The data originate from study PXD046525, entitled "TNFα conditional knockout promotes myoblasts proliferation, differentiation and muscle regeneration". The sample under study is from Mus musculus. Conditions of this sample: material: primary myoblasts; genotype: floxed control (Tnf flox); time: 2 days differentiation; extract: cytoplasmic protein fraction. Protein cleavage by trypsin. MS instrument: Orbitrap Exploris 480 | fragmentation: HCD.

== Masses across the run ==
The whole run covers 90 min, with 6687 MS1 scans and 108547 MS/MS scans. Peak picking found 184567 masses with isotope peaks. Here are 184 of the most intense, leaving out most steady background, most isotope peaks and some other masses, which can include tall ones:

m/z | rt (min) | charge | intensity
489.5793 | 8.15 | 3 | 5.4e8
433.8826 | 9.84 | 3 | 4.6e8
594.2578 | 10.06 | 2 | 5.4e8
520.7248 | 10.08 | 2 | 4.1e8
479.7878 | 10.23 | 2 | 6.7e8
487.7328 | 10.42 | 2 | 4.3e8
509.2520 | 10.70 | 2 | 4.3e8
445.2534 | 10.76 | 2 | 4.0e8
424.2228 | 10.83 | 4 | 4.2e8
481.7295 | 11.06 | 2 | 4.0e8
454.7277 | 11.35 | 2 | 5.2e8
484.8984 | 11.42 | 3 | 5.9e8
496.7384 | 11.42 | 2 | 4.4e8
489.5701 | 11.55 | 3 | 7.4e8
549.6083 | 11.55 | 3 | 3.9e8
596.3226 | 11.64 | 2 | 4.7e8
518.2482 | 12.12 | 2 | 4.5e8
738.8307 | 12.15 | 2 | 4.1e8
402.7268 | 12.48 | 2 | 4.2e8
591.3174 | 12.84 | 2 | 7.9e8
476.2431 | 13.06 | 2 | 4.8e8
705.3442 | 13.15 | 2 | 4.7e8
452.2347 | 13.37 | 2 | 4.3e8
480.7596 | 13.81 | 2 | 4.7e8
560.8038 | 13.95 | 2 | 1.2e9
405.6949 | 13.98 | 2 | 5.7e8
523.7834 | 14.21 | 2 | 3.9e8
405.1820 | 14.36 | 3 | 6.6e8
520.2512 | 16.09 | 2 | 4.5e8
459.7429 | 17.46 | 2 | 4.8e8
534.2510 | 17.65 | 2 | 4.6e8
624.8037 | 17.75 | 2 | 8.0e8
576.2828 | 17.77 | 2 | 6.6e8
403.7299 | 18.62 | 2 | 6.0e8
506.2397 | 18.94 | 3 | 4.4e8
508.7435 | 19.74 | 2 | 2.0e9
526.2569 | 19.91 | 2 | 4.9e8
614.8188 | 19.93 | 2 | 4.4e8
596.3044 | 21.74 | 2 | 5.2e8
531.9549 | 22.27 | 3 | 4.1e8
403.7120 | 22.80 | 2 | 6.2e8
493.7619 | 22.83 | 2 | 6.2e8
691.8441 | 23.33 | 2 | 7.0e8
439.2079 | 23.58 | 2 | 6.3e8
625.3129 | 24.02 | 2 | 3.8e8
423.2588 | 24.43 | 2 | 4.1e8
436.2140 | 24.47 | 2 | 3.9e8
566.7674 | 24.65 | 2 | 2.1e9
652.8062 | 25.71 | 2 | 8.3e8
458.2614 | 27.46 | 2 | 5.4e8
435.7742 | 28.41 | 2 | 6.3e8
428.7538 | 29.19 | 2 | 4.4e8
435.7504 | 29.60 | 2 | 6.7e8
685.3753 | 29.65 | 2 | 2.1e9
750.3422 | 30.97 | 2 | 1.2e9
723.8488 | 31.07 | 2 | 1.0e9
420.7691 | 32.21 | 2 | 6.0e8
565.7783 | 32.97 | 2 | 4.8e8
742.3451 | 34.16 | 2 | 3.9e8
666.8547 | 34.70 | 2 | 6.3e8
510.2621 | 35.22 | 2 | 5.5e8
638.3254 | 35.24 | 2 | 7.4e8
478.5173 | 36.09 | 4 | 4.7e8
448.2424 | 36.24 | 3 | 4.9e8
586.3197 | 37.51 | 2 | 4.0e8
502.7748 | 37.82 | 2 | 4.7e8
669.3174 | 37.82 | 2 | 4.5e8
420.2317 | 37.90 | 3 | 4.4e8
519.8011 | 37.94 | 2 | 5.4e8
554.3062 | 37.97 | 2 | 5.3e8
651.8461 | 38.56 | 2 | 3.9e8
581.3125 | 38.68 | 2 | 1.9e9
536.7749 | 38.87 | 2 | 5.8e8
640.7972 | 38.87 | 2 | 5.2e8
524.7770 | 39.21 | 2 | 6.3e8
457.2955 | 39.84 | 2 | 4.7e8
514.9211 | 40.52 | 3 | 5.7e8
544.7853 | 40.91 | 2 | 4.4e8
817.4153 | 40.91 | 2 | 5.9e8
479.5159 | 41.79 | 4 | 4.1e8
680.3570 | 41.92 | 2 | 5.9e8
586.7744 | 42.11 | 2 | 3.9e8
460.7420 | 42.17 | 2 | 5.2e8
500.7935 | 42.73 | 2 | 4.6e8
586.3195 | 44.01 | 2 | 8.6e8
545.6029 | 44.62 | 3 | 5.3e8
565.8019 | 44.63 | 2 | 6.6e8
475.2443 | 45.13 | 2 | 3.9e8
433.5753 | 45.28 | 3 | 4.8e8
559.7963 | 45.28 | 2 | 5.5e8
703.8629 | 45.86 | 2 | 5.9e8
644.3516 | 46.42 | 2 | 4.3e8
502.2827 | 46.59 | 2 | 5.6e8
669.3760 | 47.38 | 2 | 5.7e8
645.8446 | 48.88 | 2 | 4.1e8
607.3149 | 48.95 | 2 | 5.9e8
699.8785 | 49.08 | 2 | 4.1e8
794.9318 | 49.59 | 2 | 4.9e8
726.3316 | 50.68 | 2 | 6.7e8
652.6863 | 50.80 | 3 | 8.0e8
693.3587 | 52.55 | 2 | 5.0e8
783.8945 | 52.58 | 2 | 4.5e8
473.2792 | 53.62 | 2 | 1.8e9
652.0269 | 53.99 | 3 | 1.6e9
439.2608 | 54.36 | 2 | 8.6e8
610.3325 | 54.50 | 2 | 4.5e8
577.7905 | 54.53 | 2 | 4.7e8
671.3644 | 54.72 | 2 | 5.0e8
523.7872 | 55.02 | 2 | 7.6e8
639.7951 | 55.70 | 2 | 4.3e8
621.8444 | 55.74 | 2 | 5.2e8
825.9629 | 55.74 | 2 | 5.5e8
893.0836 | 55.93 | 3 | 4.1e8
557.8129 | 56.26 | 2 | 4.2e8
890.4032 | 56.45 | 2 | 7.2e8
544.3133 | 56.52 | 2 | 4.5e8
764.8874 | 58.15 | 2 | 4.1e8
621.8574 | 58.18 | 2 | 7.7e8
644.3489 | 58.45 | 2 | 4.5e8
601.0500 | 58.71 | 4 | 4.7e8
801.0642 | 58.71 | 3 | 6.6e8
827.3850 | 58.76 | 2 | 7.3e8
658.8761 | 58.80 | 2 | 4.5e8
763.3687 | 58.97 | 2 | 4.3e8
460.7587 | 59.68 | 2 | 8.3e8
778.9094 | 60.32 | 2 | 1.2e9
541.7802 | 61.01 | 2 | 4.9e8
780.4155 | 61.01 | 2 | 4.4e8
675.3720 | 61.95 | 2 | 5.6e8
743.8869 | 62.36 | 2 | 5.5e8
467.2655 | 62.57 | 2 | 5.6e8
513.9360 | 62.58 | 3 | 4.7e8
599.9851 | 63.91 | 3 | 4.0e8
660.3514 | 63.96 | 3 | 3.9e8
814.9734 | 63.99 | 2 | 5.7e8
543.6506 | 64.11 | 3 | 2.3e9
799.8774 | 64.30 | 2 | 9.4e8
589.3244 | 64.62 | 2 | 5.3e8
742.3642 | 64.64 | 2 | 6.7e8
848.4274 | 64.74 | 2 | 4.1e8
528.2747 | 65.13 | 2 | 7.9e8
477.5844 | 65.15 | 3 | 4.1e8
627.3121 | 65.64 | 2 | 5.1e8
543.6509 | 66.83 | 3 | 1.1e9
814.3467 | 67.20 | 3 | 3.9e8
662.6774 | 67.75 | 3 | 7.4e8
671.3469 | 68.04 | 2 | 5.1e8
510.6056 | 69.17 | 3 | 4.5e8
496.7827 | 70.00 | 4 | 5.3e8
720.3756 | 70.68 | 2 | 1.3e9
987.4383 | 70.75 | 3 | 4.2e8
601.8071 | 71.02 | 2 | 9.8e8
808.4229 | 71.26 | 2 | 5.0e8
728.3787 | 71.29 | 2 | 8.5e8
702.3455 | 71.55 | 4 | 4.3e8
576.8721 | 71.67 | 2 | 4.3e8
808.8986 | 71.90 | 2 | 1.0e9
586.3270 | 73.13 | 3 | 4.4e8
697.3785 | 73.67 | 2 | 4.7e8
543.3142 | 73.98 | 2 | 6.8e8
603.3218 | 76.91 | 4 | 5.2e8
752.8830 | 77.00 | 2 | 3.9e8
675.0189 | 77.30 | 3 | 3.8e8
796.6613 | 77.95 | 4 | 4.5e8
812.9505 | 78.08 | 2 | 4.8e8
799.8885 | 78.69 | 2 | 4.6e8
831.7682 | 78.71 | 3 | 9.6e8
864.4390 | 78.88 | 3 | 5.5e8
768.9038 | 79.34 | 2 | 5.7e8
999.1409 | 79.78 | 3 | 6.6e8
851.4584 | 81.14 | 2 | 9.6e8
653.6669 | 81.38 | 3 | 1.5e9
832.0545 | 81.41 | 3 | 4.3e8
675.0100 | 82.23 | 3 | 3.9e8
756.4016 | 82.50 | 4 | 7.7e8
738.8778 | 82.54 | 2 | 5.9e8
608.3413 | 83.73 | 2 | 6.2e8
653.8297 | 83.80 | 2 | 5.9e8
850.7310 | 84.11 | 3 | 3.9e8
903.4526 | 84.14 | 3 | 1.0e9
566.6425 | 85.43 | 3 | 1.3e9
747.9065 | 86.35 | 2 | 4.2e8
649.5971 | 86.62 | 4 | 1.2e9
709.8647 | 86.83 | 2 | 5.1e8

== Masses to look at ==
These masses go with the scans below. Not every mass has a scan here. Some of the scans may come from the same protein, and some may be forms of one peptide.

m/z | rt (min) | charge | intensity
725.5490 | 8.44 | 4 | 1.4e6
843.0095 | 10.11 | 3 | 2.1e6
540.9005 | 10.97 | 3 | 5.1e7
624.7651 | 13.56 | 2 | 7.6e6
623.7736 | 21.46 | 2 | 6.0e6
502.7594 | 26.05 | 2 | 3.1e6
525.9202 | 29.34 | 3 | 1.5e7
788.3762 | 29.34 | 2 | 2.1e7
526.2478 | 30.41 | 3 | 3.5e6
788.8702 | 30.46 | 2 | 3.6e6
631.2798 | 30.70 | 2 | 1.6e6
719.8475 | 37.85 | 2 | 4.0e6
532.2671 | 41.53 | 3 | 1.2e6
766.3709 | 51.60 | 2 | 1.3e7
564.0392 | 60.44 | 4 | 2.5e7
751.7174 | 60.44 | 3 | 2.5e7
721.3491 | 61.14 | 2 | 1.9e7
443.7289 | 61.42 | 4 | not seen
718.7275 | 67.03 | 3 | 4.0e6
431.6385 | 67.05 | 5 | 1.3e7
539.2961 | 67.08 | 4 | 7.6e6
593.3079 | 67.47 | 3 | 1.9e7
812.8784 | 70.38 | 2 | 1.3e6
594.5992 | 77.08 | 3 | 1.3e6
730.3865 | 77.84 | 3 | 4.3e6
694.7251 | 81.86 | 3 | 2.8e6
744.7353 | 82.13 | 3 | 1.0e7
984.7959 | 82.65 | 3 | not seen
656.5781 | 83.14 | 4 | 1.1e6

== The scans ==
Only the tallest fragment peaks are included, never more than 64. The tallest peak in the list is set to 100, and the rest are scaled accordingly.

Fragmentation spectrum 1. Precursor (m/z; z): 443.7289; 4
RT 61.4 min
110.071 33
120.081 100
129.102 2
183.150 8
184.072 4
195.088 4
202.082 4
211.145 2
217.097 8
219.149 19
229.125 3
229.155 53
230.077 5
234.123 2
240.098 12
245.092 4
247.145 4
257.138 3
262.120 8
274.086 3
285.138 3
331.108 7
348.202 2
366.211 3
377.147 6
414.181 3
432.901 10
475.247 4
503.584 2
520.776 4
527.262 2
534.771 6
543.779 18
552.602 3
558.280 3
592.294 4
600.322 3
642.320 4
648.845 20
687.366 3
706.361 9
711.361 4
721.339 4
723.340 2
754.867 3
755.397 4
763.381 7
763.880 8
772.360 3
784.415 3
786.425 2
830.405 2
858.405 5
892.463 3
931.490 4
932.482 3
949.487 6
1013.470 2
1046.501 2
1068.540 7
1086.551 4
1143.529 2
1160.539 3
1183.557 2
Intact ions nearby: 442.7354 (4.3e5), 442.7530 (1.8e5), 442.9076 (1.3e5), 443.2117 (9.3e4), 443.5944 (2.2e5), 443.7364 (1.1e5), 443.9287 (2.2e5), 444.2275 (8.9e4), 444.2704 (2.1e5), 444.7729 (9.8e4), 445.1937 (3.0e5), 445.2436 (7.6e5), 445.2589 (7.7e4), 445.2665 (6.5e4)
Assignment: VFNDPIHGHIEFHPL (0.99)
Protein: Deoxynucleoside triphosphate triphosphohydrolase SAMHD1 (Samhd1, Q60710)
Ions assigned:
Imm-H 110.071
Imm-F 120.081
int(HG) 195.088
int(ND-CO) 202.082
y2-H2O 211.145
a2 219.149
y2 229.155
int(ND) 230.077
int(FN-CO) 234.123
b2 247.145
int(FN) 262.120
y3-H2O 348.202
y3 366.211
int(FND) 377.147
y11³⁺ 432.901
y8²⁺ 475.247
int(HIEF) 527.262
y9-H2O²⁺ 534.771
y9²⁺ 543.779
y14³⁺ 558.280
y10²⁺ 600.322
y5 642.320
y11²⁺ 648.845
y12²⁺ 706.361
y13-NH3²⁺ 754.867
y6 755.397
y13²⁺ 763.381
y13²⁺ M+1 763.880
y7 892.463
y8-H2O 931.490
y8 949.487
y9-H2O 1068.540
y9 1086.551

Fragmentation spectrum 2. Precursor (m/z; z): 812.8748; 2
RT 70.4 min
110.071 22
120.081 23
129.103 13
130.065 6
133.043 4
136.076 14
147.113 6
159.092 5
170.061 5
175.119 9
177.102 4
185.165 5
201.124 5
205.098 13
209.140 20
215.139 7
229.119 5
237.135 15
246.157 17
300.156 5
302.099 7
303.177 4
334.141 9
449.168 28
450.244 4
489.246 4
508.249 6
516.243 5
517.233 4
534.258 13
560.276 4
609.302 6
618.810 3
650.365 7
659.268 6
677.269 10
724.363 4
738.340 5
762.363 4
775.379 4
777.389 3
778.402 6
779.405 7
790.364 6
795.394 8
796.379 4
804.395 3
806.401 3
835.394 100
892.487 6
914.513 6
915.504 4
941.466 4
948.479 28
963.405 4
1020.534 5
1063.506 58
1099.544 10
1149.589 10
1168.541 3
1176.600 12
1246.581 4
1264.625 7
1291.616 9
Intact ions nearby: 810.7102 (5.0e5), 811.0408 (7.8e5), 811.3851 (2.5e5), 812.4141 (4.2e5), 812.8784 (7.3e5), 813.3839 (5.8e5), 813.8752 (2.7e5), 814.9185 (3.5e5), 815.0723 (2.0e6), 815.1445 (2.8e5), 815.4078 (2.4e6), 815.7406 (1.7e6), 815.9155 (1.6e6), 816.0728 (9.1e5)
Assignment: FGEDIDLPETFDAR (0.90)
Protein: Cathepsin B (Ctsb, P10605)
Ions assigned:
Imm-F 120.081
y1 175.119
a2 177.102
int(DI-CO) 201.124
b2 205.098
int(DI) 229.119
y2 246.157
int(GED) 302.099
b3 334.141
b4 449.168
y4 508.249
y5 609.302
b6-H2O 659.268
y6 738.340
b7 790.364
y7 835.394
y8 948.479
y9 1063.506
y10 1176.600
y11 1291.616

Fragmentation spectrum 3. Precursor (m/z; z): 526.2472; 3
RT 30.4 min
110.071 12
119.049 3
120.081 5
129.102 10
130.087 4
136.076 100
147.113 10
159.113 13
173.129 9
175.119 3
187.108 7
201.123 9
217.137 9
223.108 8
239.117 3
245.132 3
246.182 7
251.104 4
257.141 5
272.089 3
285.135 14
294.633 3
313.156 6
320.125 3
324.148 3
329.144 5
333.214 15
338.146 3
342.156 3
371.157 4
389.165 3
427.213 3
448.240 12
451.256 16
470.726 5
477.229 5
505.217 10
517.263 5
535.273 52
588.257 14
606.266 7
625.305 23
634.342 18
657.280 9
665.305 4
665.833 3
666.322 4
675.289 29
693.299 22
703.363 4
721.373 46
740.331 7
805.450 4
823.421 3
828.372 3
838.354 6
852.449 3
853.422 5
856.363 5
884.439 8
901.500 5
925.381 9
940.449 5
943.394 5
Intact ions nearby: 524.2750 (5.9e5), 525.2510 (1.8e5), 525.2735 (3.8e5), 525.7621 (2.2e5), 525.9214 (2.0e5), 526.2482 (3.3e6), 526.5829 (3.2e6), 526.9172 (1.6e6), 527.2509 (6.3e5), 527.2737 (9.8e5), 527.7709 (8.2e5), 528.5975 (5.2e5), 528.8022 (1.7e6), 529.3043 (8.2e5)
Assignment: HFGYTSYSVSN(deam)SVK (0.99)
Protein: Cathepsin B (Ctsb, P10605)
Ions assigned:
Imm-H 110.071
Imm-F 120.081
y1-H2O 129.102
y1-NH3 130.087
Imm-Y 136.076
y1 147.113
int(SV-CO) 159.113
int(SV) 187.108
int(SY-CO) 223.108
y2 246.182
int(SY) 251.104
a2 257.141
b2 285.135
b5-H2O²⁺ 294.633
b3-H2O 324.148
y3 333.214
b6-H2O²⁺ 338.146
b3 342.156
int(SVSN(deam)) 389.165
y4 448.240
y9-H2O²⁺ 477.229
b4 505.217
y5-H2O 517.263
y5 535.273
b5-H2O 588.257
b5 606.266
y6 634.342
b12-H2O²⁺ 657.280
a6 665.305
b6-H2O 675.289
b6 693.299
y7-H2O 703.363
y7 721.373
a7 828.372
b7-H2O 838.354
b7 856.363
y8 884.439
b8-H2O 925.381
b8 943.394

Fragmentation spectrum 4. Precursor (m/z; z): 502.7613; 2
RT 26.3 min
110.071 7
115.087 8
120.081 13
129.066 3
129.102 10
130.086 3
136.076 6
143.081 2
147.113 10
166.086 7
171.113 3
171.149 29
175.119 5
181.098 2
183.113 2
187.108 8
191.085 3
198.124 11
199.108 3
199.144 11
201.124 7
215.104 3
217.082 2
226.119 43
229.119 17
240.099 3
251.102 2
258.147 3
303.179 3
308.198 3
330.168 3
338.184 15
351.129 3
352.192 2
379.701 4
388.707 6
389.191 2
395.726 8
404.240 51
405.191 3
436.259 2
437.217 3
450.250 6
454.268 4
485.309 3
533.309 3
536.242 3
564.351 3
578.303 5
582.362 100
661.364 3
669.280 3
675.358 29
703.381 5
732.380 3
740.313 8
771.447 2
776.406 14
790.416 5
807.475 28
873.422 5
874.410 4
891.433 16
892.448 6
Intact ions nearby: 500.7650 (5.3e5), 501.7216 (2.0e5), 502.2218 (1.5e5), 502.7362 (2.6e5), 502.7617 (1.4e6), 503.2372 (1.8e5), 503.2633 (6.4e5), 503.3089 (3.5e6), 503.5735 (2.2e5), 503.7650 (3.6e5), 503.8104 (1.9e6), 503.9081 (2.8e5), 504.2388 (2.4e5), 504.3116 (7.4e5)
Assignment: IDTPQFQR (0.99)
Protein: Deoxynucleoside triphosphate triphosphohydrolase SAMHD1 (Samhd1, Q60710)
Ions assigned:
Imm-F 120.081
y1 175.119
a2 201.124
b2 229.119
y2 303.179
b3 330.168
y5²⁺ 338.184
y6-H2O²⁺ 379.701
y6²⁺ 388.707
y7-H2O²⁺ 437.217
y3 450.250
y4 578.303
y5 675.358
y6 776.406
y7-H2O 873.422
y7-NH3 874.410
y7 891.433

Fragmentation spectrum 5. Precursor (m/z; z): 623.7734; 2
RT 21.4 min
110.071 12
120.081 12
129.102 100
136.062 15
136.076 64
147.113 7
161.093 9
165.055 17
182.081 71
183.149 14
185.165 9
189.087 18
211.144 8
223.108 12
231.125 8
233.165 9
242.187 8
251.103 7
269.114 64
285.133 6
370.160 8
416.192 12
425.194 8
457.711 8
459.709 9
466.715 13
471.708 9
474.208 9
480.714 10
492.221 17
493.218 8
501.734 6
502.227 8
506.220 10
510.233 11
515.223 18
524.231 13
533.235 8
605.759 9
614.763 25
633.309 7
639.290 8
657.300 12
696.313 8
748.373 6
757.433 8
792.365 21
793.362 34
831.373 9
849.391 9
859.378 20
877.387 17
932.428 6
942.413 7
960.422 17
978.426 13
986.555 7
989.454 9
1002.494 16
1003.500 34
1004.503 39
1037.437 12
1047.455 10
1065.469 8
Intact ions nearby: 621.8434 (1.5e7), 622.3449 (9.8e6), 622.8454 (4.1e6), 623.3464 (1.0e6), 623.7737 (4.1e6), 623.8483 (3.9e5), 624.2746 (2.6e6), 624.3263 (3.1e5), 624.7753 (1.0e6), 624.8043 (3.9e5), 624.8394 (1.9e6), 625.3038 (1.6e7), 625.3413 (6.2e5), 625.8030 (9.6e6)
Assignment: EDKHFGYTSY (0.99)
Protein: Cathepsin B (Ctsb, P10605)
Ions assigned:
Imm-H 110.071
Imm-F 120.081
Imm-Y 136.076
int(TS-CO) 161.093
y1 182.081
int(TS) 189.087
y2-H2O 251.103
y2 269.114
int(HF) 285.133
y3 370.160
b8-H2O²⁺ 480.714
b4-H2O 492.221
y8-NH3²⁺ 493.218
y8²⁺ 501.734
b4 510.233
b9-H2O²⁺ 524.231
b9²⁺ 533.235
parent-H2O²⁺ 614.763
b5-H2O 639.290
b5 657.300
b6-H2O 696.313
a7 849.391
b7-H2O 859.378
b7 877.387
b8-H2O 960.422
b8 978.426
b9-H2O 1047.455
b9 1065.469

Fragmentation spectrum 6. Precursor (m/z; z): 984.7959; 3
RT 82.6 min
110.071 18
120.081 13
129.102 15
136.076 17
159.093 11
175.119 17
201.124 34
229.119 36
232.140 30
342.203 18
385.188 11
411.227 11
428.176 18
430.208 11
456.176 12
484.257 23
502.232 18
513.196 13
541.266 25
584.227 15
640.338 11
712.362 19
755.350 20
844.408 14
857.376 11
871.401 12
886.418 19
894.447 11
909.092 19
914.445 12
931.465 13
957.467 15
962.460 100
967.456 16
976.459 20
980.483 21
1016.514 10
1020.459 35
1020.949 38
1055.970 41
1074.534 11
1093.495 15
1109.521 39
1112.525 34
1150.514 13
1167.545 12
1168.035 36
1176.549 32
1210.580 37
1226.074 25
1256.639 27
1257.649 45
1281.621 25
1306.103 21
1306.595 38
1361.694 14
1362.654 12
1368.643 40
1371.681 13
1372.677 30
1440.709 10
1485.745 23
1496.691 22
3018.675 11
Assignment: DILC(cam)VQIAGLC(cam)HDLGHGPFSHMFDGR (0.90)
Protein: Deoxynucleoside triphosphate triphosphohydrolase SAMHD1 (Samhd1, Q60710)
Ions assigned:
Imm-H 110.071
Imm-F 120.081
y1 175.119
a2 201.124
b2 229.119
y2 232.140
b3 342.203
b4 502.232
y18²⁺ 1020.459
y19²⁺ 1055.970
y9 1093.495
y20²⁺ 1112.525
y10 1150.514
y21-H2O²⁺ 1167.545
y21-NH3²⁺ 1168.035
y21²⁺ 1176.549
y22²⁺ 1226.074
y23²⁺ 1306.103
y23²⁺ M+1 1306.595
y24²⁺ 1362.654

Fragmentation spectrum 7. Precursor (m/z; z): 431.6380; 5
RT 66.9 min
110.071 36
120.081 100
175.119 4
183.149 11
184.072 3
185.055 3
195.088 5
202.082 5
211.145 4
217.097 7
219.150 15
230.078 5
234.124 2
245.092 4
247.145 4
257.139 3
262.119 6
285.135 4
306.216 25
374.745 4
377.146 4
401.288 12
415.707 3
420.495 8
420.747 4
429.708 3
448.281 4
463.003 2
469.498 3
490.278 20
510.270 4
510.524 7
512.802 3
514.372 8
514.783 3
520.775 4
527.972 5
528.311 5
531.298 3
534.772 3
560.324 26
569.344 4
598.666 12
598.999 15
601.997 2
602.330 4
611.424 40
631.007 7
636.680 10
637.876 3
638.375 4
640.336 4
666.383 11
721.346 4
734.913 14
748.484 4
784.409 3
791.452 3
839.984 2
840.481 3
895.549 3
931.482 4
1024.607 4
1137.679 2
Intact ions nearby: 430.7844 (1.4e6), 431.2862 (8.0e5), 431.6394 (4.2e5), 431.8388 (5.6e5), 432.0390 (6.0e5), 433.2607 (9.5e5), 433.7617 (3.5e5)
Compared with scan 1, this peptide measures about 382.27 Da heavier. Recurring here: scan 1's b2. Moved by the same mass, divided by the ion's charge: that scan's y2 to 611.424 (y5 here), y3 to 748.484 (y6 here), y6 to 1137.679 (y9 here), y8²⁺ to 666.383 (y11²⁺ here), y9²⁺ to 734.913 (y12²⁺ here).
Assignment: VFNDPIHGHIEFHPLLIR (0.99)
Protein: Deoxynucleoside triphosphate triphosphohydrolase SAMHD1 (Samhd1, Q60710)
Ions assigned:
Imm-H 110.071
Imm-F 120.081
y1 175.119
int(PI-CO) 183.149
int(HG) 195.088
int(ND-CO) 202.082
int(PI) 211.145
a2 219.150
int(ND) 230.078
int(FN-CO) 234.124
b2 247.145
int(FH-CO) 257.139
int(FN) 262.119
int(FH) 285.135
y5²⁺ 306.216
y6²⁺ 374.745
int(FND) 377.146
y3 401.288
y7²⁺ 448.281
y12³⁺ 490.278
y8²⁺ 512.802
y4 514.372
y13³⁺ 527.972
y13³⁺ M+1 528.311
y14³⁺ 560.324
y9²⁺ 569.344
y15³⁺ 598.666
y15³⁺ M+1 598.999
y5 611.424
y16³⁺ 636.680
y10²⁺ 637.876
y10²⁺ M+1 638.375
y11²⁺ 666.383
y12²⁺ 734.913
y6 748.484
y13²⁺ 791.452
y14²⁺ 839.984
y14²⁺ M+1 840.481
y7 895.549
y9 1137.679

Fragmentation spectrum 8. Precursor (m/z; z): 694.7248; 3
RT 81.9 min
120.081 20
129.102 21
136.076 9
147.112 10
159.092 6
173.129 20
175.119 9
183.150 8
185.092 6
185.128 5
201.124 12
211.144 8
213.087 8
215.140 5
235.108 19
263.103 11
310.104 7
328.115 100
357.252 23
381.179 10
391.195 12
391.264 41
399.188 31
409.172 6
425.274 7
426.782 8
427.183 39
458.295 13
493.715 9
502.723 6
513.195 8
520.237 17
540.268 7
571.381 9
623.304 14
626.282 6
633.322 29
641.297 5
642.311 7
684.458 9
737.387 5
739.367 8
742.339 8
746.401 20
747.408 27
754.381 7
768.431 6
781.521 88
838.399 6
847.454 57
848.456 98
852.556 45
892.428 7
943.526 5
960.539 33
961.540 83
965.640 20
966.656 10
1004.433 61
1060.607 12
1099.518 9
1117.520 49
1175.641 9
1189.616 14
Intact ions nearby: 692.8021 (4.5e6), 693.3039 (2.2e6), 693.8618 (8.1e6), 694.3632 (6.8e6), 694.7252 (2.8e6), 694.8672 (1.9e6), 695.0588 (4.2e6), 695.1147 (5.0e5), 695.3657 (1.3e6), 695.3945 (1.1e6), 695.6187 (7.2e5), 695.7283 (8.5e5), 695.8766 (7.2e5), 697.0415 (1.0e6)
Assignment: DFTKPQDGDIIAPLITPLK (0.99)
Protein: Deoxynucleoside triphosphate triphosphohydrolase SAMHD1 (Samhd1, Q60710)
Ions assigned:
Imm-F 120.081
y1-H2O 129.102
y1 147.112
a2 235.108
b2 263.103
y3 357.252
y7²⁺ 391.264
int(PLIT) 425.274
y8²⁺ 426.782
y4 458.295
b9-H2O²⁺ 493.715
b9²⁺ 502.723
int(PQDGD) 513.195
y5 571.381
int(PQDGDI) 626.282
b12-H2O²⁺ 642.311
y6 684.458
y7 781.521
y8 852.556
y9 965.640
b9 1004.433
b10-H2O 1099.518
b10 1117.520

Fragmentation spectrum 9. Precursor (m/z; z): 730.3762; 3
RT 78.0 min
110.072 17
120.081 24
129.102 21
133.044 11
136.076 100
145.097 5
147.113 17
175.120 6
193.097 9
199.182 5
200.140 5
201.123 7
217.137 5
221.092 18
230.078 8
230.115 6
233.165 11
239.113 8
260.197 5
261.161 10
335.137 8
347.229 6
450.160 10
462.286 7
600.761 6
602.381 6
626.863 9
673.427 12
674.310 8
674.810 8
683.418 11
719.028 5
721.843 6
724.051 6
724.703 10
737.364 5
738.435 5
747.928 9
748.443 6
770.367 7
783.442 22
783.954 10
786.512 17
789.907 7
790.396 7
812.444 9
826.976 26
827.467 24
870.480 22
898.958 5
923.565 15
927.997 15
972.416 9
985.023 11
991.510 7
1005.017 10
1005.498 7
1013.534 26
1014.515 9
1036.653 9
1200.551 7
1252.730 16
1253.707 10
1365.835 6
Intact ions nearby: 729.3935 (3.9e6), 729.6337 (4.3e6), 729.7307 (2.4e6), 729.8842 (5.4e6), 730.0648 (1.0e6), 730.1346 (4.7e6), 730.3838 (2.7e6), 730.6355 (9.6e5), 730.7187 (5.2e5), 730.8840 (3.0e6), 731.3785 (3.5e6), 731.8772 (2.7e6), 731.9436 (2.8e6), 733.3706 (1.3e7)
Assignment: YGNDSSAELSELHLAALASLK (0.99)
Protein: Mutated in colorectal cancers (Mcc, G3UW40)
Ions assigned:
Imm-H 110.072
y1-H2O 129.102
Imm-Y 136.076
y1 147.113
a2 193.097
y4-NH3²⁺ 201.123
b2 221.092
int(ND) 230.078
y2 260.197
b3 335.137
y3 347.229
b4 450.160
y9²⁺ 462.286
y6 602.381
y12²⁺ 626.863
y7 673.427
y13²⁺ 683.418
parent-NH3³⁺ 724.703
y14²⁺ 747.928
y15²⁺ 783.442
y8 786.512
y16²⁺ 826.976
y17²⁺ 870.480
y9 923.565
y18²⁺ 927.997
y19²⁺ 985.023
y20-NH3²⁺ 1005.017
y20²⁺ 1013.534
y10 1036.653
y12 1252.730
y13 1365.835

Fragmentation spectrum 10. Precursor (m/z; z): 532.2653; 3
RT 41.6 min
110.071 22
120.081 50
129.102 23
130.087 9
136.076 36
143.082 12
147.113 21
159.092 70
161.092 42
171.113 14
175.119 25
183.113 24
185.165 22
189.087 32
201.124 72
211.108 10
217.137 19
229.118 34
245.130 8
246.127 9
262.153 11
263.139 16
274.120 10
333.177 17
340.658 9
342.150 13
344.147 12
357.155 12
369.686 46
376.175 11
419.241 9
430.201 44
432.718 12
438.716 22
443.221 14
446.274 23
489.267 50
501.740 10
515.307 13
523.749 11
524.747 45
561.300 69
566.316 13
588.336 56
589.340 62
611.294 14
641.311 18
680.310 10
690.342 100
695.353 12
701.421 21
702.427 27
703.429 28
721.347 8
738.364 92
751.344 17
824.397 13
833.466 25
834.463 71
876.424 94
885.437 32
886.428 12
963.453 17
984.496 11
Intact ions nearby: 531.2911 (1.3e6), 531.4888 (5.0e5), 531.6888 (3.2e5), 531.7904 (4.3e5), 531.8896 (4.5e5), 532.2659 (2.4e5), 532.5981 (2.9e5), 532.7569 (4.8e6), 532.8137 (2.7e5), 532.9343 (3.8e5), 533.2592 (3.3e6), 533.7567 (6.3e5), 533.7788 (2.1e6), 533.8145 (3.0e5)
Assignment: LGGGYYVFPGASHNR (0.90)
Protein: Deoxynucleoside triphosphate triphosphohydrolase SAMHD1 (Samhd1, Q60710)
Ions assigned:
Imm-H 110.071
Imm-F 120.081
Imm-Y 136.076
b2 171.113
y1 175.119
y7²⁺ 369.686
y8²⁺ 443.221
y6 641.311
y7 738.364
y8 885.437
y9 984.496

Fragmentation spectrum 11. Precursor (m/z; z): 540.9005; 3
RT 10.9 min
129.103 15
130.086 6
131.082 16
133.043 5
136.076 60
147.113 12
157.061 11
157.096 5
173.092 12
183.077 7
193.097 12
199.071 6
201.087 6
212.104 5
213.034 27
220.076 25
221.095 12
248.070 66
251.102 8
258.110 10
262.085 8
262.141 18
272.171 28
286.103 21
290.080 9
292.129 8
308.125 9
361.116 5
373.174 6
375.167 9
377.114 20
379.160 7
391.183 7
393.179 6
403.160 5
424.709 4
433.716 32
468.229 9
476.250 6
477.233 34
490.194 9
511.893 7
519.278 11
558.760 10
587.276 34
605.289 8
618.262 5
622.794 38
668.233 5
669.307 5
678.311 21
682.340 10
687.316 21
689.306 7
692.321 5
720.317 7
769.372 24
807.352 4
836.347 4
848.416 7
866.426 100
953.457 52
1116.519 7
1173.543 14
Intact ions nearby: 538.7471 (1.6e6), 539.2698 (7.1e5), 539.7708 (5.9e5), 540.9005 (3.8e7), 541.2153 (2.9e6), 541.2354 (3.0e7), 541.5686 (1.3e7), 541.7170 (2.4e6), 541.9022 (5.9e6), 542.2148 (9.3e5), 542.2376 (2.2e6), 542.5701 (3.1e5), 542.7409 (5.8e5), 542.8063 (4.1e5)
Assignment: SC(cam)EAGYSPSYKEDK (0.99)
Protein: Cathepsin B (Ctsb, P10605)
Ions assigned:
y1-H2O 129.103
y1-NH3 130.086
Imm-C(cam) 133.043
Imm-Y 136.076
y1 147.113
int(EA-CO) 173.092
int(EA-H2O) 183.077
int(GY-CO) 193.097
int(EA) 201.087
a2 220.076
int(GY) 221.095
b2 248.070
int(YS) 251.102
int(EAG) 258.110
int(C(cam)E-CO) 262.085
y2 262.141
int(C(cam)E) 290.080
int(AGY) 292.129
int(GYS) 308.125
int(C(cam)EA) 361.116
y3-H2O 373.174
b3 377.114
int(AGYS) 379.160
y3 391.183
y7-H2O²⁺ 424.709
y7²⁺ 433.716
y8-H2O²⁺ 468.229
int(PSYK) 476.250
y8²⁺ 477.233
y13³⁺ 511.893
y4 519.278
y9²⁺ 558.760
y10²⁺ 587.276
int(PSYKE) 605.289
y11²⁺ 622.794
b6 668.233
y12-H2O²⁺ 678.311
y5 682.340
y12²⁺ 687.316
int(PSYKED) 720.317
y6 769.372
y7-H2O 848.416
y7 866.426
y8 953.457
y9 1116.519
y10 1173.543

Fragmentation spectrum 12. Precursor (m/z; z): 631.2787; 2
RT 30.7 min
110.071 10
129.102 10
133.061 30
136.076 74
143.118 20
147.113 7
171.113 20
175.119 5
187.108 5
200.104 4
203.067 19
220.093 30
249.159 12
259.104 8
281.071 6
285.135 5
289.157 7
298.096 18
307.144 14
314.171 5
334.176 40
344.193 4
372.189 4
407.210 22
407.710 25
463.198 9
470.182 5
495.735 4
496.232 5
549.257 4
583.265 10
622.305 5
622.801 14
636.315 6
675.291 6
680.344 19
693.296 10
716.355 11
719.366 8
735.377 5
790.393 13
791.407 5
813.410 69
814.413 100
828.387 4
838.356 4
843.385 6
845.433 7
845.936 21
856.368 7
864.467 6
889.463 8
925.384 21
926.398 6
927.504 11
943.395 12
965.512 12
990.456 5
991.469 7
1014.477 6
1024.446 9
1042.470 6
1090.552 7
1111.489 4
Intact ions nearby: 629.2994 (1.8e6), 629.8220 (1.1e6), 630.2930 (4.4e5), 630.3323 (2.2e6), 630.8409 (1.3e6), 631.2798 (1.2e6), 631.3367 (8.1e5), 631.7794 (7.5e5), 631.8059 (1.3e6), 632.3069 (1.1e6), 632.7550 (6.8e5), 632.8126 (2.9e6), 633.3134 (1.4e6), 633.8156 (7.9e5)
Relative to scan 3, the neutral mass is about 315.18 Da lighter. Shared peaks include that scan's b2, b6, b7 and b8. Shifted by that mass: scan 3's y4 to 133.061 (y1 here), y5 to 220.093 (y2 here).
Assignment: HFGYTSYSVSN (0.99)
Protein: Cathepsin B (Ctsb, P10605)
Ions assigned:
Imm-H 110.071
y1 133.061
Imm-Y 136.076
y2-NH3 203.067
y2 220.093
b2 285.135
b8-H2O²⁺ 463.198
b6-H2O 675.291
b6 693.296
b7-H2O 838.356
b7 856.368
b8-H2O 925.384
b8 943.395
b9-H2O 1024.446
b9 1042.470
b10-H2O 1111.489

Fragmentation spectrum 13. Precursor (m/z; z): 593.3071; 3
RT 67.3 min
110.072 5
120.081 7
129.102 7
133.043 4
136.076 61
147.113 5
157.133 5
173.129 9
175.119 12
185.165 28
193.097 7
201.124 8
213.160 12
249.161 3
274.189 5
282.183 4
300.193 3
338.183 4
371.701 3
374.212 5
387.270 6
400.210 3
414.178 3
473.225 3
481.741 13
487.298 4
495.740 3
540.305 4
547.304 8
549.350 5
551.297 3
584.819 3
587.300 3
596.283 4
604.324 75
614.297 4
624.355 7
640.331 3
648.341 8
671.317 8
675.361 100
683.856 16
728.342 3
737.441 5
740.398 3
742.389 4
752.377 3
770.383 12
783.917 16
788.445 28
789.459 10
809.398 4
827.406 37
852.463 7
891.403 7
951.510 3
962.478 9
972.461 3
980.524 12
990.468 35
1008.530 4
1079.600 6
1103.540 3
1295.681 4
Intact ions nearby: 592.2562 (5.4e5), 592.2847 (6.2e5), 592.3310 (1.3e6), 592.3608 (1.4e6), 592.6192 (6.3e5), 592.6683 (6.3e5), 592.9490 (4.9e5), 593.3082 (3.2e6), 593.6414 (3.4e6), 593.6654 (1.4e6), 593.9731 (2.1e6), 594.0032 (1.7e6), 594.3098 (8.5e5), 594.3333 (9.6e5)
Assignment: FEHSLGVGYLAGC(cam)LVR (0.99)
Protein: Deoxynucleoside triphosphate triphosphohydrolase SAMHD1 (Samhd1, Q60710)
Ions assigned:
Imm-H 110.072
Imm-F 120.081
Imm-C(cam) 133.043
Imm-Y 136.076
int(SL-CO) 173.129
y1 175.119
int(SL) 201.124
y2 274.189
y6²⁺ 338.183
y3 387.270
b3 414.178
b9²⁺ 495.740
y4 547.304
parent-H2O³⁺ 587.300
b5-H2O 596.283
y5 604.324
b5 614.297
b6 671.317
y6 675.361
y14-H2O²⁺ 742.389
b7-H2O 752.377
b7 770.383
y7 788.445
b8-H2O 809.398
b8 827.406
y8 951.510
a9 962.478
b9-H2O 972.461
b9 990.468
y9 1008.530
Looks chimeric with: LVSLASEVQDLHLAQR, 3+, precursor 593.66. Ions: b2 213.160, b3 300.193, y3 374.212, y4 487.298, y5 624.355, y6 737.441, y7 852.463, y8 980.524, y9 1079.600

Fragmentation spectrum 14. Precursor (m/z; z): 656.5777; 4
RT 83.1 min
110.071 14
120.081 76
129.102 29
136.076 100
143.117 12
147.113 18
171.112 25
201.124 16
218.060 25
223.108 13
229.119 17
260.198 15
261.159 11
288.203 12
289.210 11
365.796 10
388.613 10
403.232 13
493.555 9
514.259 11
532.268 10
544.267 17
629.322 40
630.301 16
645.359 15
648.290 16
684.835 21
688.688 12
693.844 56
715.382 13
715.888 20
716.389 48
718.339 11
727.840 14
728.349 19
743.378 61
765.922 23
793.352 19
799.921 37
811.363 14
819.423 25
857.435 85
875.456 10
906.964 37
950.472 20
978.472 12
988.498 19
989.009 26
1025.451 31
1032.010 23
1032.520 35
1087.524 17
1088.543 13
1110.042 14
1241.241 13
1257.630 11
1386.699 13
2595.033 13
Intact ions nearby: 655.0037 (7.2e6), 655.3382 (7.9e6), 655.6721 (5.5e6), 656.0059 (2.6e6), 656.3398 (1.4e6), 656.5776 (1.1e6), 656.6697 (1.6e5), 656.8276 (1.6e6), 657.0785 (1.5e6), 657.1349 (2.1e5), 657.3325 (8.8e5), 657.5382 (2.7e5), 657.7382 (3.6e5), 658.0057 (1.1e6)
Assignment: LGEGGFSYVDLVEGLHDGHFYALK (0.99)
Protein: Serine/threonine-protein kinase 16 (Stk16, O88697)
Ions assigned:
Imm-H 110.071
Imm-F 120.081
y1-H2O 129.102
Imm-Y 136.076
a2 143.117
y1 147.113
b2 171.112
int(DL-CO) 201.124
int(DL) 229.119
y2 260.198
y9²⁺ 544.267
y11²⁺ 629.322
b7 648.290
y12-H2O²⁺ 684.835
y12²⁺ 693.844
y13²⁺ 743.378
b8-H2O 793.352
y14²⁺ 799.921
b8 811.363
y15²⁺ 857.435
y16²⁺ 906.964
y8 950.472
y17²⁺ 988.498
y17²⁺ M+1 989.009
b10 1025.451
y18²⁺ 1032.010
y18²⁺ M+1 1032.520
y9 1087.524
y11 1257.630
y12 1386.699

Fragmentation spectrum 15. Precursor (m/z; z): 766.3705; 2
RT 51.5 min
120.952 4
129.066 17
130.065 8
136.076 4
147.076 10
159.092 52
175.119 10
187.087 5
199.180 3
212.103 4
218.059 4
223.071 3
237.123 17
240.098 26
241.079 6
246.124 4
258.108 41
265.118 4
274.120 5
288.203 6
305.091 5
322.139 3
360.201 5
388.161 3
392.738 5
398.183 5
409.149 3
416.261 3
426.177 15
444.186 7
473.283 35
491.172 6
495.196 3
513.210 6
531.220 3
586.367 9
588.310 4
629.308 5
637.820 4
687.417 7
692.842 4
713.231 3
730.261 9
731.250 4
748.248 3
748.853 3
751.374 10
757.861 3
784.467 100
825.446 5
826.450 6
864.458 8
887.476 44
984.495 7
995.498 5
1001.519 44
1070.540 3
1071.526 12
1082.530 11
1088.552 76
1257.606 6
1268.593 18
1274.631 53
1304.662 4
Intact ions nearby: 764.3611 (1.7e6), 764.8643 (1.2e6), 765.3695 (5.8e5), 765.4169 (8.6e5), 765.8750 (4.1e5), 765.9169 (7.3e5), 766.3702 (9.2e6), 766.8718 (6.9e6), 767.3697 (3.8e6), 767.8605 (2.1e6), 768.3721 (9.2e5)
Assignment: EQWSNCPTIGQIR (0.99)
Protein: Cathepsin B (Ctsb, P10605)
Ions assigned:
Imm-W 159.092
y1 175.119
int(NC) 218.059
b2-H2O 240.098
b2-NH3 241.079
int(WS-CO) 246.124
b2 258.108
int(WS) 274.120
y2 288.203
int(SNC) 305.091
int(WSN) 388.161
y7²⁺ 392.738
y3 416.261
b3-H2O 426.177
b3 444.186
y4 473.283
int(WSNC) 491.172
b4-H2O 513.210
b4 531.220
y5 586.367
y11-NH3²⁺ 629.308
y11²⁺ 637.820
y6 687.417
y12-H2O²⁺ 692.842
b6-H2O 730.261
b6-NH3 731.250
parent-NH3²⁺ 757.861
y7 784.467
y8 887.476
y9-NH3 984.495
y9 1001.519
y10-H2O 1070.540
y10-NH3 1071.526
y10 1088.552
y11-NH3 1257.606
y11 1274.631

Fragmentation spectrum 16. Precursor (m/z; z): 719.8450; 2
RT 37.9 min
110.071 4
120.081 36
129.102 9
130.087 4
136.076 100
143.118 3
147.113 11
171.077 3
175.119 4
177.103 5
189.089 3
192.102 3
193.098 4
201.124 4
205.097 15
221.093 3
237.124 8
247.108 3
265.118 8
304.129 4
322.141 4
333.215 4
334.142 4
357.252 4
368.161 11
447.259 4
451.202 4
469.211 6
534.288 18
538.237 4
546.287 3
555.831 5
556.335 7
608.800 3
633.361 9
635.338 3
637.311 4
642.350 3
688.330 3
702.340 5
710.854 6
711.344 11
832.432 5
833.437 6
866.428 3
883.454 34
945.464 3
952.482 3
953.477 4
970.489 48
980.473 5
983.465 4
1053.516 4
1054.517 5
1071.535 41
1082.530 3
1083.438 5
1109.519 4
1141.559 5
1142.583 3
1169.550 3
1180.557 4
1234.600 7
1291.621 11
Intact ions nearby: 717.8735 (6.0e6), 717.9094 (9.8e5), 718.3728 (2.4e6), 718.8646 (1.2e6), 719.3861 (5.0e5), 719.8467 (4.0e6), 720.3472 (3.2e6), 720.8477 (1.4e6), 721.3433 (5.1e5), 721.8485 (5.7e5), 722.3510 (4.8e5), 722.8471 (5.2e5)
Assignment: FGYTSYSVSNSVK (0.99)
Protein: Cathepsin B (Ctsb, P10605)
Ions assigned:
Imm-F 120.081
y1-H2O 129.102
y1-NH3 130.087
Imm-Y 136.076
y1 147.113
int(TS-H2O) 171.077
a2 177.103
int(TS) 189.089
int(GY-CO) 193.098
b2 205.097
int(GY) 221.093
int(YT-CO) 237.124
int(YT-H2O) 247.108
int(YT) 265.118
int(GYT-H2O) 304.129
int(GYT) 322.141
y3 333.215
b3 368.161
y4 447.259
b4-H2O 451.202
b4 469.211
y5 534.288
b5-H2O 538.237
y11-H2O²⁺ 608.800
y6 633.361
y12-H2O²⁺ 637.311
parent-NH3²⁺ 711.344
y8-NH3 866.428
y8 883.454
y9-H2O 952.482
y9 970.489
y10-H2O 1053.516
y10-NH3 1054.517
y10 1071.535
y11 1234.600
y12 1291.621

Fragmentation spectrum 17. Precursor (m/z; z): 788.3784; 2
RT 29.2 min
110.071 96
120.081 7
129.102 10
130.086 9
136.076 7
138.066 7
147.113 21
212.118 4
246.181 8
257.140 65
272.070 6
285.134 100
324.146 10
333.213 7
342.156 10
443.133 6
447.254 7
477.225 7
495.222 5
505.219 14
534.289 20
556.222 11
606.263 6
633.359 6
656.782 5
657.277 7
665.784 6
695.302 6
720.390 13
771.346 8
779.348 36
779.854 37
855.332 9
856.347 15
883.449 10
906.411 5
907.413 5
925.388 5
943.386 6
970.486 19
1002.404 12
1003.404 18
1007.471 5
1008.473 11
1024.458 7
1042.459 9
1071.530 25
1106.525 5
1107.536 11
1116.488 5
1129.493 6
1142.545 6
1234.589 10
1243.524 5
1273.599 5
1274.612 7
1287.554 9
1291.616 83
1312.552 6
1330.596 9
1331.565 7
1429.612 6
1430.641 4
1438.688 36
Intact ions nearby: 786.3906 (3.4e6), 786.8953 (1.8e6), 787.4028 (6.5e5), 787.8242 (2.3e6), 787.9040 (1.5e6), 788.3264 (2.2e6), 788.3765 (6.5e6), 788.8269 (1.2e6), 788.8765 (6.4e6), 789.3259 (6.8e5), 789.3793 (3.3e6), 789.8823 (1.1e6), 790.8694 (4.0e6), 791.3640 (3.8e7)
Compared with scan 3, this peptide measures about 0.98 Da lighter. Shared peaks include that scan's b3, b4, b5, b7, b8, y1, y2 and y3. Moved by the same mass: that scan's y4 to 447.254, y5 to 534.289, y6 to 633.359, y7 to 720.390, y8 to 883.449.
Assignment: HFGYTSYSVSNSVK (0.99)
Protein: Cathepsin B (Ctsb, P10605)
Ions assigned:
Imm-H 110.071
Imm-F 120.081
y1-H2O 129.102
y1-NH3 130.086
Imm-Y 136.076
y1 147.113
y2 246.181
a2 257.140
b2 285.134
b3-H2O 324.146
y3 333.213
b3 342.156
y4 447.254
y9-NH3²⁺ 477.225
b4 505.219
y5 534.289
b5 606.263
y6 633.359
b12-H2O²⁺ 656.782
b12-NH3²⁺ 657.277
b12²⁺ 665.784
y7 720.390
parent-NH3²⁺ 779.854
b7 856.347
y8 883.449
b8-H2O 925.388
b8 943.386
y9 970.486
b9-H2O 1024.458
b9 1042.459
y10 1071.530
b10 1129.493
y11 1234.589
b11 1243.524
y12-H2O 1273.599
y12-H2O M+1 1274.612
y12 1291.616
b12-H2O 1312.552
y13 1438.688
Looks chimeric with: QC(cam)GNIFC(cam)AEC(cam)STK, 2+, precursor 787.83. Ions: y4 495.222, y6 695.302, y7 855.332, y8 1002.404

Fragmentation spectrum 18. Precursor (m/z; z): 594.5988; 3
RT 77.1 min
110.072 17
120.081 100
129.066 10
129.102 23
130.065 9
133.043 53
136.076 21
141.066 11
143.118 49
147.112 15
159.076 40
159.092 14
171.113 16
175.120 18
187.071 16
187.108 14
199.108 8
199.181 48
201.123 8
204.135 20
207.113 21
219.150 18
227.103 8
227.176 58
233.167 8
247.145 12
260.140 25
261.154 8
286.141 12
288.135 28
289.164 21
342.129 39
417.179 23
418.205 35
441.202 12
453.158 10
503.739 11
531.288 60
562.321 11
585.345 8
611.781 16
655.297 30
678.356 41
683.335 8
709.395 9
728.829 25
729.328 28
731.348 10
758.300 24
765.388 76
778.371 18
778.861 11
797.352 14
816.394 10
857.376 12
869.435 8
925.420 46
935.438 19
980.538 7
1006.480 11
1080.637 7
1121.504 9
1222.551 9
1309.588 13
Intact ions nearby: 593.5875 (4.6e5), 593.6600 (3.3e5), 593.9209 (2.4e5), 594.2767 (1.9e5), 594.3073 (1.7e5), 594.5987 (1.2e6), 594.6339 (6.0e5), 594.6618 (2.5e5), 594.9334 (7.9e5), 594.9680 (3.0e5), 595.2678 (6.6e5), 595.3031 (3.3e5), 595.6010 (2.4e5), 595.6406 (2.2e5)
Assignment: TWEPEDVC(cam)SFLENR (0.99)
Protein: Deoxynucleoside triphosphate triphosphohydrolase SAMHD1 (Samhd1, Q60710)
Ions assigned:
Imm-F 120.081
Imm-C(cam) 133.043
Imm-W 159.092
y1 175.120
a2 260.140
b2 288.135
y2 289.164
int(PED) 342.129
b3 417.179
y3 418.205
int(PEDV) 441.202
y8-H2O²⁺ 503.739
y4 531.288
y5 678.356
b6 758.300
y6 765.388
b7 857.376
y7 925.420
y8-H2O 1006.480
y9-H2O 1121.504
Looks chimeric with: LLVFSTDAGFHFAGDGK, 3+, precursor 594.63. Ions: y1 147.112, y2 204.135, b2 227.176, y7 731.348, y9 935.438, y12 1222.551, y13 1309.588

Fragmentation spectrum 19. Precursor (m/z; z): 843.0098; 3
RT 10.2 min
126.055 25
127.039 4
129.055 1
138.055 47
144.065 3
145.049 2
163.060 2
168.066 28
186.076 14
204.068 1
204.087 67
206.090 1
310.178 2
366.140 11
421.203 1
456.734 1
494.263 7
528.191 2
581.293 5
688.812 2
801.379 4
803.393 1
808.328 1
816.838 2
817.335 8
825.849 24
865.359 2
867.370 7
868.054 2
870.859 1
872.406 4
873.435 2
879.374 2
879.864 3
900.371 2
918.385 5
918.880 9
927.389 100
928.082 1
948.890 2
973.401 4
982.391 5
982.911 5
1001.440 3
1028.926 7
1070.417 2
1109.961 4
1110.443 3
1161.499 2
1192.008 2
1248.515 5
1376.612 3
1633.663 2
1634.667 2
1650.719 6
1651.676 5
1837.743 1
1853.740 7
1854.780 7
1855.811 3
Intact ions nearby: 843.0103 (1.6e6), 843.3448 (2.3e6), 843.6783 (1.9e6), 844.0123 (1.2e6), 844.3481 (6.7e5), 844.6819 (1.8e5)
Assignment: C(cam)NKSC(cam)EAGYSPSYK plus an N-glycan near 876 Da; its composition is open (0.90)
Protein: Cathepsin B (Ctsb, P10605)
Ions assigned:
HexNAc fragment 138.055
HexNAc fragment 144.065
HexNAc-2H2O 168.066
HexNAc-H2O 186.076
HexNAc 204.087
y2 310.178
HexHexNAc 366.140
y4 494.263
Hex2HexNAc 528.191
y5 581.293
y12²⁺ 688.812
y7 801.379
Y0²⁺ 825.849
y8 872.406
Y1²⁺ 927.389
y9 1001.440
Y2²⁺ 1028.926
b9 1070.417
Y3²⁺ 1109.961
y10 1161.499
y11 1248.515
y12 1376.612
Y0 1650.719
Y1 1853.740

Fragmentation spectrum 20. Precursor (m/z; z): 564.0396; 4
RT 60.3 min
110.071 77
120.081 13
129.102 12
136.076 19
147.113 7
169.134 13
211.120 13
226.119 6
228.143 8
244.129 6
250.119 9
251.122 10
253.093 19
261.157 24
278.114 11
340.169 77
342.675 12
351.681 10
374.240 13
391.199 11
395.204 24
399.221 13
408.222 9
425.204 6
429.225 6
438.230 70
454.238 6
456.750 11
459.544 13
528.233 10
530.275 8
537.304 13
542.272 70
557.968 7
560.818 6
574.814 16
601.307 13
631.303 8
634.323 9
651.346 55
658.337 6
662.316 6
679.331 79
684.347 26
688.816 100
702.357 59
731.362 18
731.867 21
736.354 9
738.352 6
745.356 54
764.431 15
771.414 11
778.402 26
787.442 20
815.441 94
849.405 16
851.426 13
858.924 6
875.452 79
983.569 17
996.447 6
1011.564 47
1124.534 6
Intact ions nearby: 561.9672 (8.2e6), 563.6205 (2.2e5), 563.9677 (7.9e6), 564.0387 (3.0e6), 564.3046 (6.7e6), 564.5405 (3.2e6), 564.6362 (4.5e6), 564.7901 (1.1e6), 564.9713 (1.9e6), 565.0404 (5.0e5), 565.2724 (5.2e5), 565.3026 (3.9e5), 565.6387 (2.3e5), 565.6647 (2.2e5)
Assignment: HDKPSFHPLSDDLINYINK (0.99)
Protein: Cathepsin B (Ctsb, P10605)
Ions assigned:
Imm-H 110.071
Imm-F 120.081
y1-H2O 129.102
Imm-Y 136.076
y1 147.113
y2-NH3 244.129
b2 253.093
y2 261.157
y3 374.240
int(INY) 391.199
b7²⁺ 425.204
b12³⁺ 459.544
int(PLSDD) 528.233
b9²⁺ 530.275
y4 537.304
b11²⁺ 631.303
y5-NH3 634.323
y5 651.346
b12²⁺ 688.816
b13-H2O²⁺ 736.354
b13²⁺ 745.356
y6 764.431
b7 849.405
b15²⁺ 858.924

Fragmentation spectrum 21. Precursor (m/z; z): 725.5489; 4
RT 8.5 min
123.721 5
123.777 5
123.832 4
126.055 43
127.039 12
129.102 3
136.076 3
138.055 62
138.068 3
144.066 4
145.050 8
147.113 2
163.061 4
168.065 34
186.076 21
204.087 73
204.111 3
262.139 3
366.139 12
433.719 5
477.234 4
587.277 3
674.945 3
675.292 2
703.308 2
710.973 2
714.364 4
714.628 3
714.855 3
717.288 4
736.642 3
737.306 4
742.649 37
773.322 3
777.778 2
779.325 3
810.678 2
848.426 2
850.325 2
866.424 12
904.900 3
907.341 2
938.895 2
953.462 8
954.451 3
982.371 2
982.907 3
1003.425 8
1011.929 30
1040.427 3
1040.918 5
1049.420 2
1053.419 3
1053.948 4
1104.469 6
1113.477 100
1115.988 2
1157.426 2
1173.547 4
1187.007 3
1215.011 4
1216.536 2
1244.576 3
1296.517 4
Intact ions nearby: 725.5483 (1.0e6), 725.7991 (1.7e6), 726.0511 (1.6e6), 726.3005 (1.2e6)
Assignment: C(cam)NKSC(cam)EAGYSPSYKEDK carrying about 876 Da of N-glycan of unsettled composition (0.90)
Protein: Cathepsin B (Ctsb, P10605)
Ions assigned:
y1-H2O 129.102
Imm-Y 136.076
HexNAc fragment 138.055
HexNAc fragment 144.066
y1 147.113
HexNAc-2H2O 168.065
HexNAc-H2O 186.076
HexNAc 204.087
y2 262.139
HexHexNAc 366.139
y7²⁺ 433.719
y8²⁺ 477.234
y10²⁺ 587.277
Y0³⁺ 674.945
Y1³⁺ 742.649
y7-H2O 848.426
b7 850.325
y7 866.424
b8 907.341
b16²⁺ 938.895
y8 953.462
Y0²⁺ 1011.929
Y1²⁺ 1113.477
b10 1157.426
y10 1173.547
Y2²⁺ 1215.011
y11 1244.576

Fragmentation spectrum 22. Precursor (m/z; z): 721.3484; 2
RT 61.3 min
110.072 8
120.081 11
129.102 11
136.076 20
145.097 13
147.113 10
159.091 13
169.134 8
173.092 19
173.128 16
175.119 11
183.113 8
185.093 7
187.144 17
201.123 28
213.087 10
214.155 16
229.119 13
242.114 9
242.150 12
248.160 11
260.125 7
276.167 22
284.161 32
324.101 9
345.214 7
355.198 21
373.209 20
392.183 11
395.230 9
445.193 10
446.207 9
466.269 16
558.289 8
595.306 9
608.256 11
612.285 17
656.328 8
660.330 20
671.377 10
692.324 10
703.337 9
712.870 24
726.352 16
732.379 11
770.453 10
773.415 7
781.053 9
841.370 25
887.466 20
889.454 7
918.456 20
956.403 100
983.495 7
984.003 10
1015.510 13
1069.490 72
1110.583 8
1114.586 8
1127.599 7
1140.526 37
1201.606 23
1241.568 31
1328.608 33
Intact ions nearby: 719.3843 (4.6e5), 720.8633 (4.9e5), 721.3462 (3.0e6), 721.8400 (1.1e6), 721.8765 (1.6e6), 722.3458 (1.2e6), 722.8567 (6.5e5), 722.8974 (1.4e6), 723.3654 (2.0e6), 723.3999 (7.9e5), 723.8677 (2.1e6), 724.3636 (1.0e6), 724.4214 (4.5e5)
Assignment: ISTAIDDMEAFTK (0.99)
Protein: Deoxynucleoside triphosphate triphosphohydrolase SAMHD1 (Samhd1, Q60710)
Ions assigned:
Imm-F 120.081
y1-H2O 129.102
int(TA-CO) 145.097
y1 147.113
int(TA) 173.092
a2 173.128
b2-H2O 183.113
b2 201.123
int(ID) 229.119
int(STA-H2O) 242.114
y2 248.160
int(STA) 260.125
b3-H2O 284.161
a4 345.214
b4-H2O 355.198
b4 373.209
y3 395.230
y4 466.269
y5 595.306
y11-H2O²⁺ 612.285
y6 726.352
y7 841.370
y8 956.403
y9 1069.490
y10 1140.526
y11 1241.568
y12 1328.608

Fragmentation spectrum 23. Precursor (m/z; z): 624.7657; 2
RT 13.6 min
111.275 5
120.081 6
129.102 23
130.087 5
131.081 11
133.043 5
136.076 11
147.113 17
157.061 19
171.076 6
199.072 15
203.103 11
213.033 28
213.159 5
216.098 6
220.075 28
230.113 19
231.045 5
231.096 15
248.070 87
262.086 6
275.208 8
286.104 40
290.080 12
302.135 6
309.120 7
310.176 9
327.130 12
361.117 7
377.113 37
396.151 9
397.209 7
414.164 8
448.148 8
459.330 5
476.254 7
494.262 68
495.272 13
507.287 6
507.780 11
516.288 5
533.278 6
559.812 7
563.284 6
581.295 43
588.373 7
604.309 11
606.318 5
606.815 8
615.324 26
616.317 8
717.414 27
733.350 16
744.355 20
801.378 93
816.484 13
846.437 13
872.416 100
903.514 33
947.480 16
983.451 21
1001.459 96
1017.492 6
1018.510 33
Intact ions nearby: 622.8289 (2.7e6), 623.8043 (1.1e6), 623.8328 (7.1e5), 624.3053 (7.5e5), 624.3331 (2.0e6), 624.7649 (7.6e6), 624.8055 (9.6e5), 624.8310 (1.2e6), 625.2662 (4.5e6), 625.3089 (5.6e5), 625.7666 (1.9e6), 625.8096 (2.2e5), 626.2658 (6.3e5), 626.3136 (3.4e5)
Relative to scan 11, the neutral mass is about 372.16 Da lighter. Recurring here: scan 11's b2, b3 and y1. Moved by the same mass: that scan's y5 to 310.176 (y2 here), y6 to 397.209 (y3 here), y7 to 494.262 (y4 here), y8 to 581.295 (y5 here), y9 to 744.355 (y6 here).
Assignment: SC(cam)EAGYSPSYK (0.99)
Protein: Cathepsin B (Ctsb, P10605)
Ions assigned:
y1-H2O 129.102
y1-NH3 130.087
Imm-C(cam) 133.043
Imm-Y 136.076
y1 147.113
a2 220.075
b2 248.070
int(C(cam)E-CO) 262.086
int(C(cam)E) 290.080
y2 310.176
int(C(cam)EA) 361.117
b3 377.113
y3 397.209
b4 448.148
y4-H2O 476.254
y4 494.262
y5-H2O 563.284
y5 581.295
y6 744.355
y7 801.378
y8 872.416
y9-H2O 983.451
y9 1001.459
Looks chimeric with: ESQSVEEALKK, 2+, precursor 624.33. Ions: y2 275.208, y4 459.330, y5 588.373, y6 717.414, y7 816.484, y8 903.514

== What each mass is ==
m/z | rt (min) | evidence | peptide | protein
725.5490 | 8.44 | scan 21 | C(cam)NKSC(cam)EAGYSPSYKEDK, glycosylated (about 876 Da of glycan, composition uncertain) | Ctsb
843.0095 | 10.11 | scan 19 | C(cam)NKSC(cam)EAGYSPSYK, glycosylated (about 876 Da of glycan, composition uncertain) | Ctsb
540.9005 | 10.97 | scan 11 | SC(cam)EAGYSPSYKEDK | Ctsb
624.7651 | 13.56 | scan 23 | SC(cam)EAGYSPSYK | Ctsb
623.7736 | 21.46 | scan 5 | EDKHFGYTSY | Ctsb
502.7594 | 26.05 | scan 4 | IDTPQFQR | Samhd1
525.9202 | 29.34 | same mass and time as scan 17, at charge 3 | HFGYTSYSVSNSVK | Ctsb
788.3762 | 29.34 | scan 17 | HFGYTSYSVSNSVK | Ctsb
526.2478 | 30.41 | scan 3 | HFGYTSYSVSN(deam)SVK | Ctsb
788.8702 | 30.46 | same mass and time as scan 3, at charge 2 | HFGYTSYSVSN(deam)SVK | Ctsb
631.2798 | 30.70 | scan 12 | HFGYTSYSVSN | Ctsb
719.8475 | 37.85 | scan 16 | FGYTSYSVSNSVK | Ctsb
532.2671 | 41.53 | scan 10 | LGGGYYVFPGASHNR | Samhd1
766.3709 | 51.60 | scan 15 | EQWSNCPTIGQIR | Ctsb
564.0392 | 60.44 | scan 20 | HDKPSFHPLSDDLINYINK | Ctsb
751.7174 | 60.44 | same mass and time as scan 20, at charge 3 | HDKPSFHPLSDDLINYINK | Ctsb
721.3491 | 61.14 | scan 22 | ISTAIDDMEAFTK | Samhd1
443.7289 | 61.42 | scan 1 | VFNDPIHGHIEFHPL | Samhd1
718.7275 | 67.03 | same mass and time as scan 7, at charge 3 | VFNDPIHGHIEFHPLLIR | Samhd1
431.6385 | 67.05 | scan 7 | VFNDPIHGHIEFHPLLIR | Samhd1
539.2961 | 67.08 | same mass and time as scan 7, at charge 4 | VFNDPIHGHIEFHPLLIR | Samhd1
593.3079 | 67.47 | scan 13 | FEHSLGVGYLAGC(cam)LVR | Samhd1
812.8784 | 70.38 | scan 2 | FGEDIDLPETFDAR | Ctsb
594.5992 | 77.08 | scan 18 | TWEPEDVC(cam)SFLENR | Samhd1
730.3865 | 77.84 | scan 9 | YGNDSSAELSELHLAALASLK | Mcc
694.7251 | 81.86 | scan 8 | DFTKPQDGDIIAPLITPLK | Samhd1
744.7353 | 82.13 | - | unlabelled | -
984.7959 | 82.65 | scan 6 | DILC(cam)VQIAGLC(cam)HDLGHGPFSHMFDGR | Samhd1
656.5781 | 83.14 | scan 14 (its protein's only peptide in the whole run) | LGEGGFSYVDLVEGLHDGHFYALK | Stk16 (rests on one peptide)

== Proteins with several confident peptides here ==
- Scans 1, 4, 6, 7, 8, 10, 13, 18 and 22: 9 peptides of Deoxynucleoside triphosphate triphosphohydrolase SAMHD1 (Samhd1, Q60710). These scans cover residues 76-89, 149-166, 168-175, 182-212, 227-252, 452-464 and 619-637 of its 658 residues.
- Scans 2, 3, 5, 11, 12, 15, 16, 17, 19, 20, 21 and 23: 11 peptides of Cathepsin B (Ctsb, P10605). These scans cover residues 18-36, 74-100 and 207-237 of its 339 residues.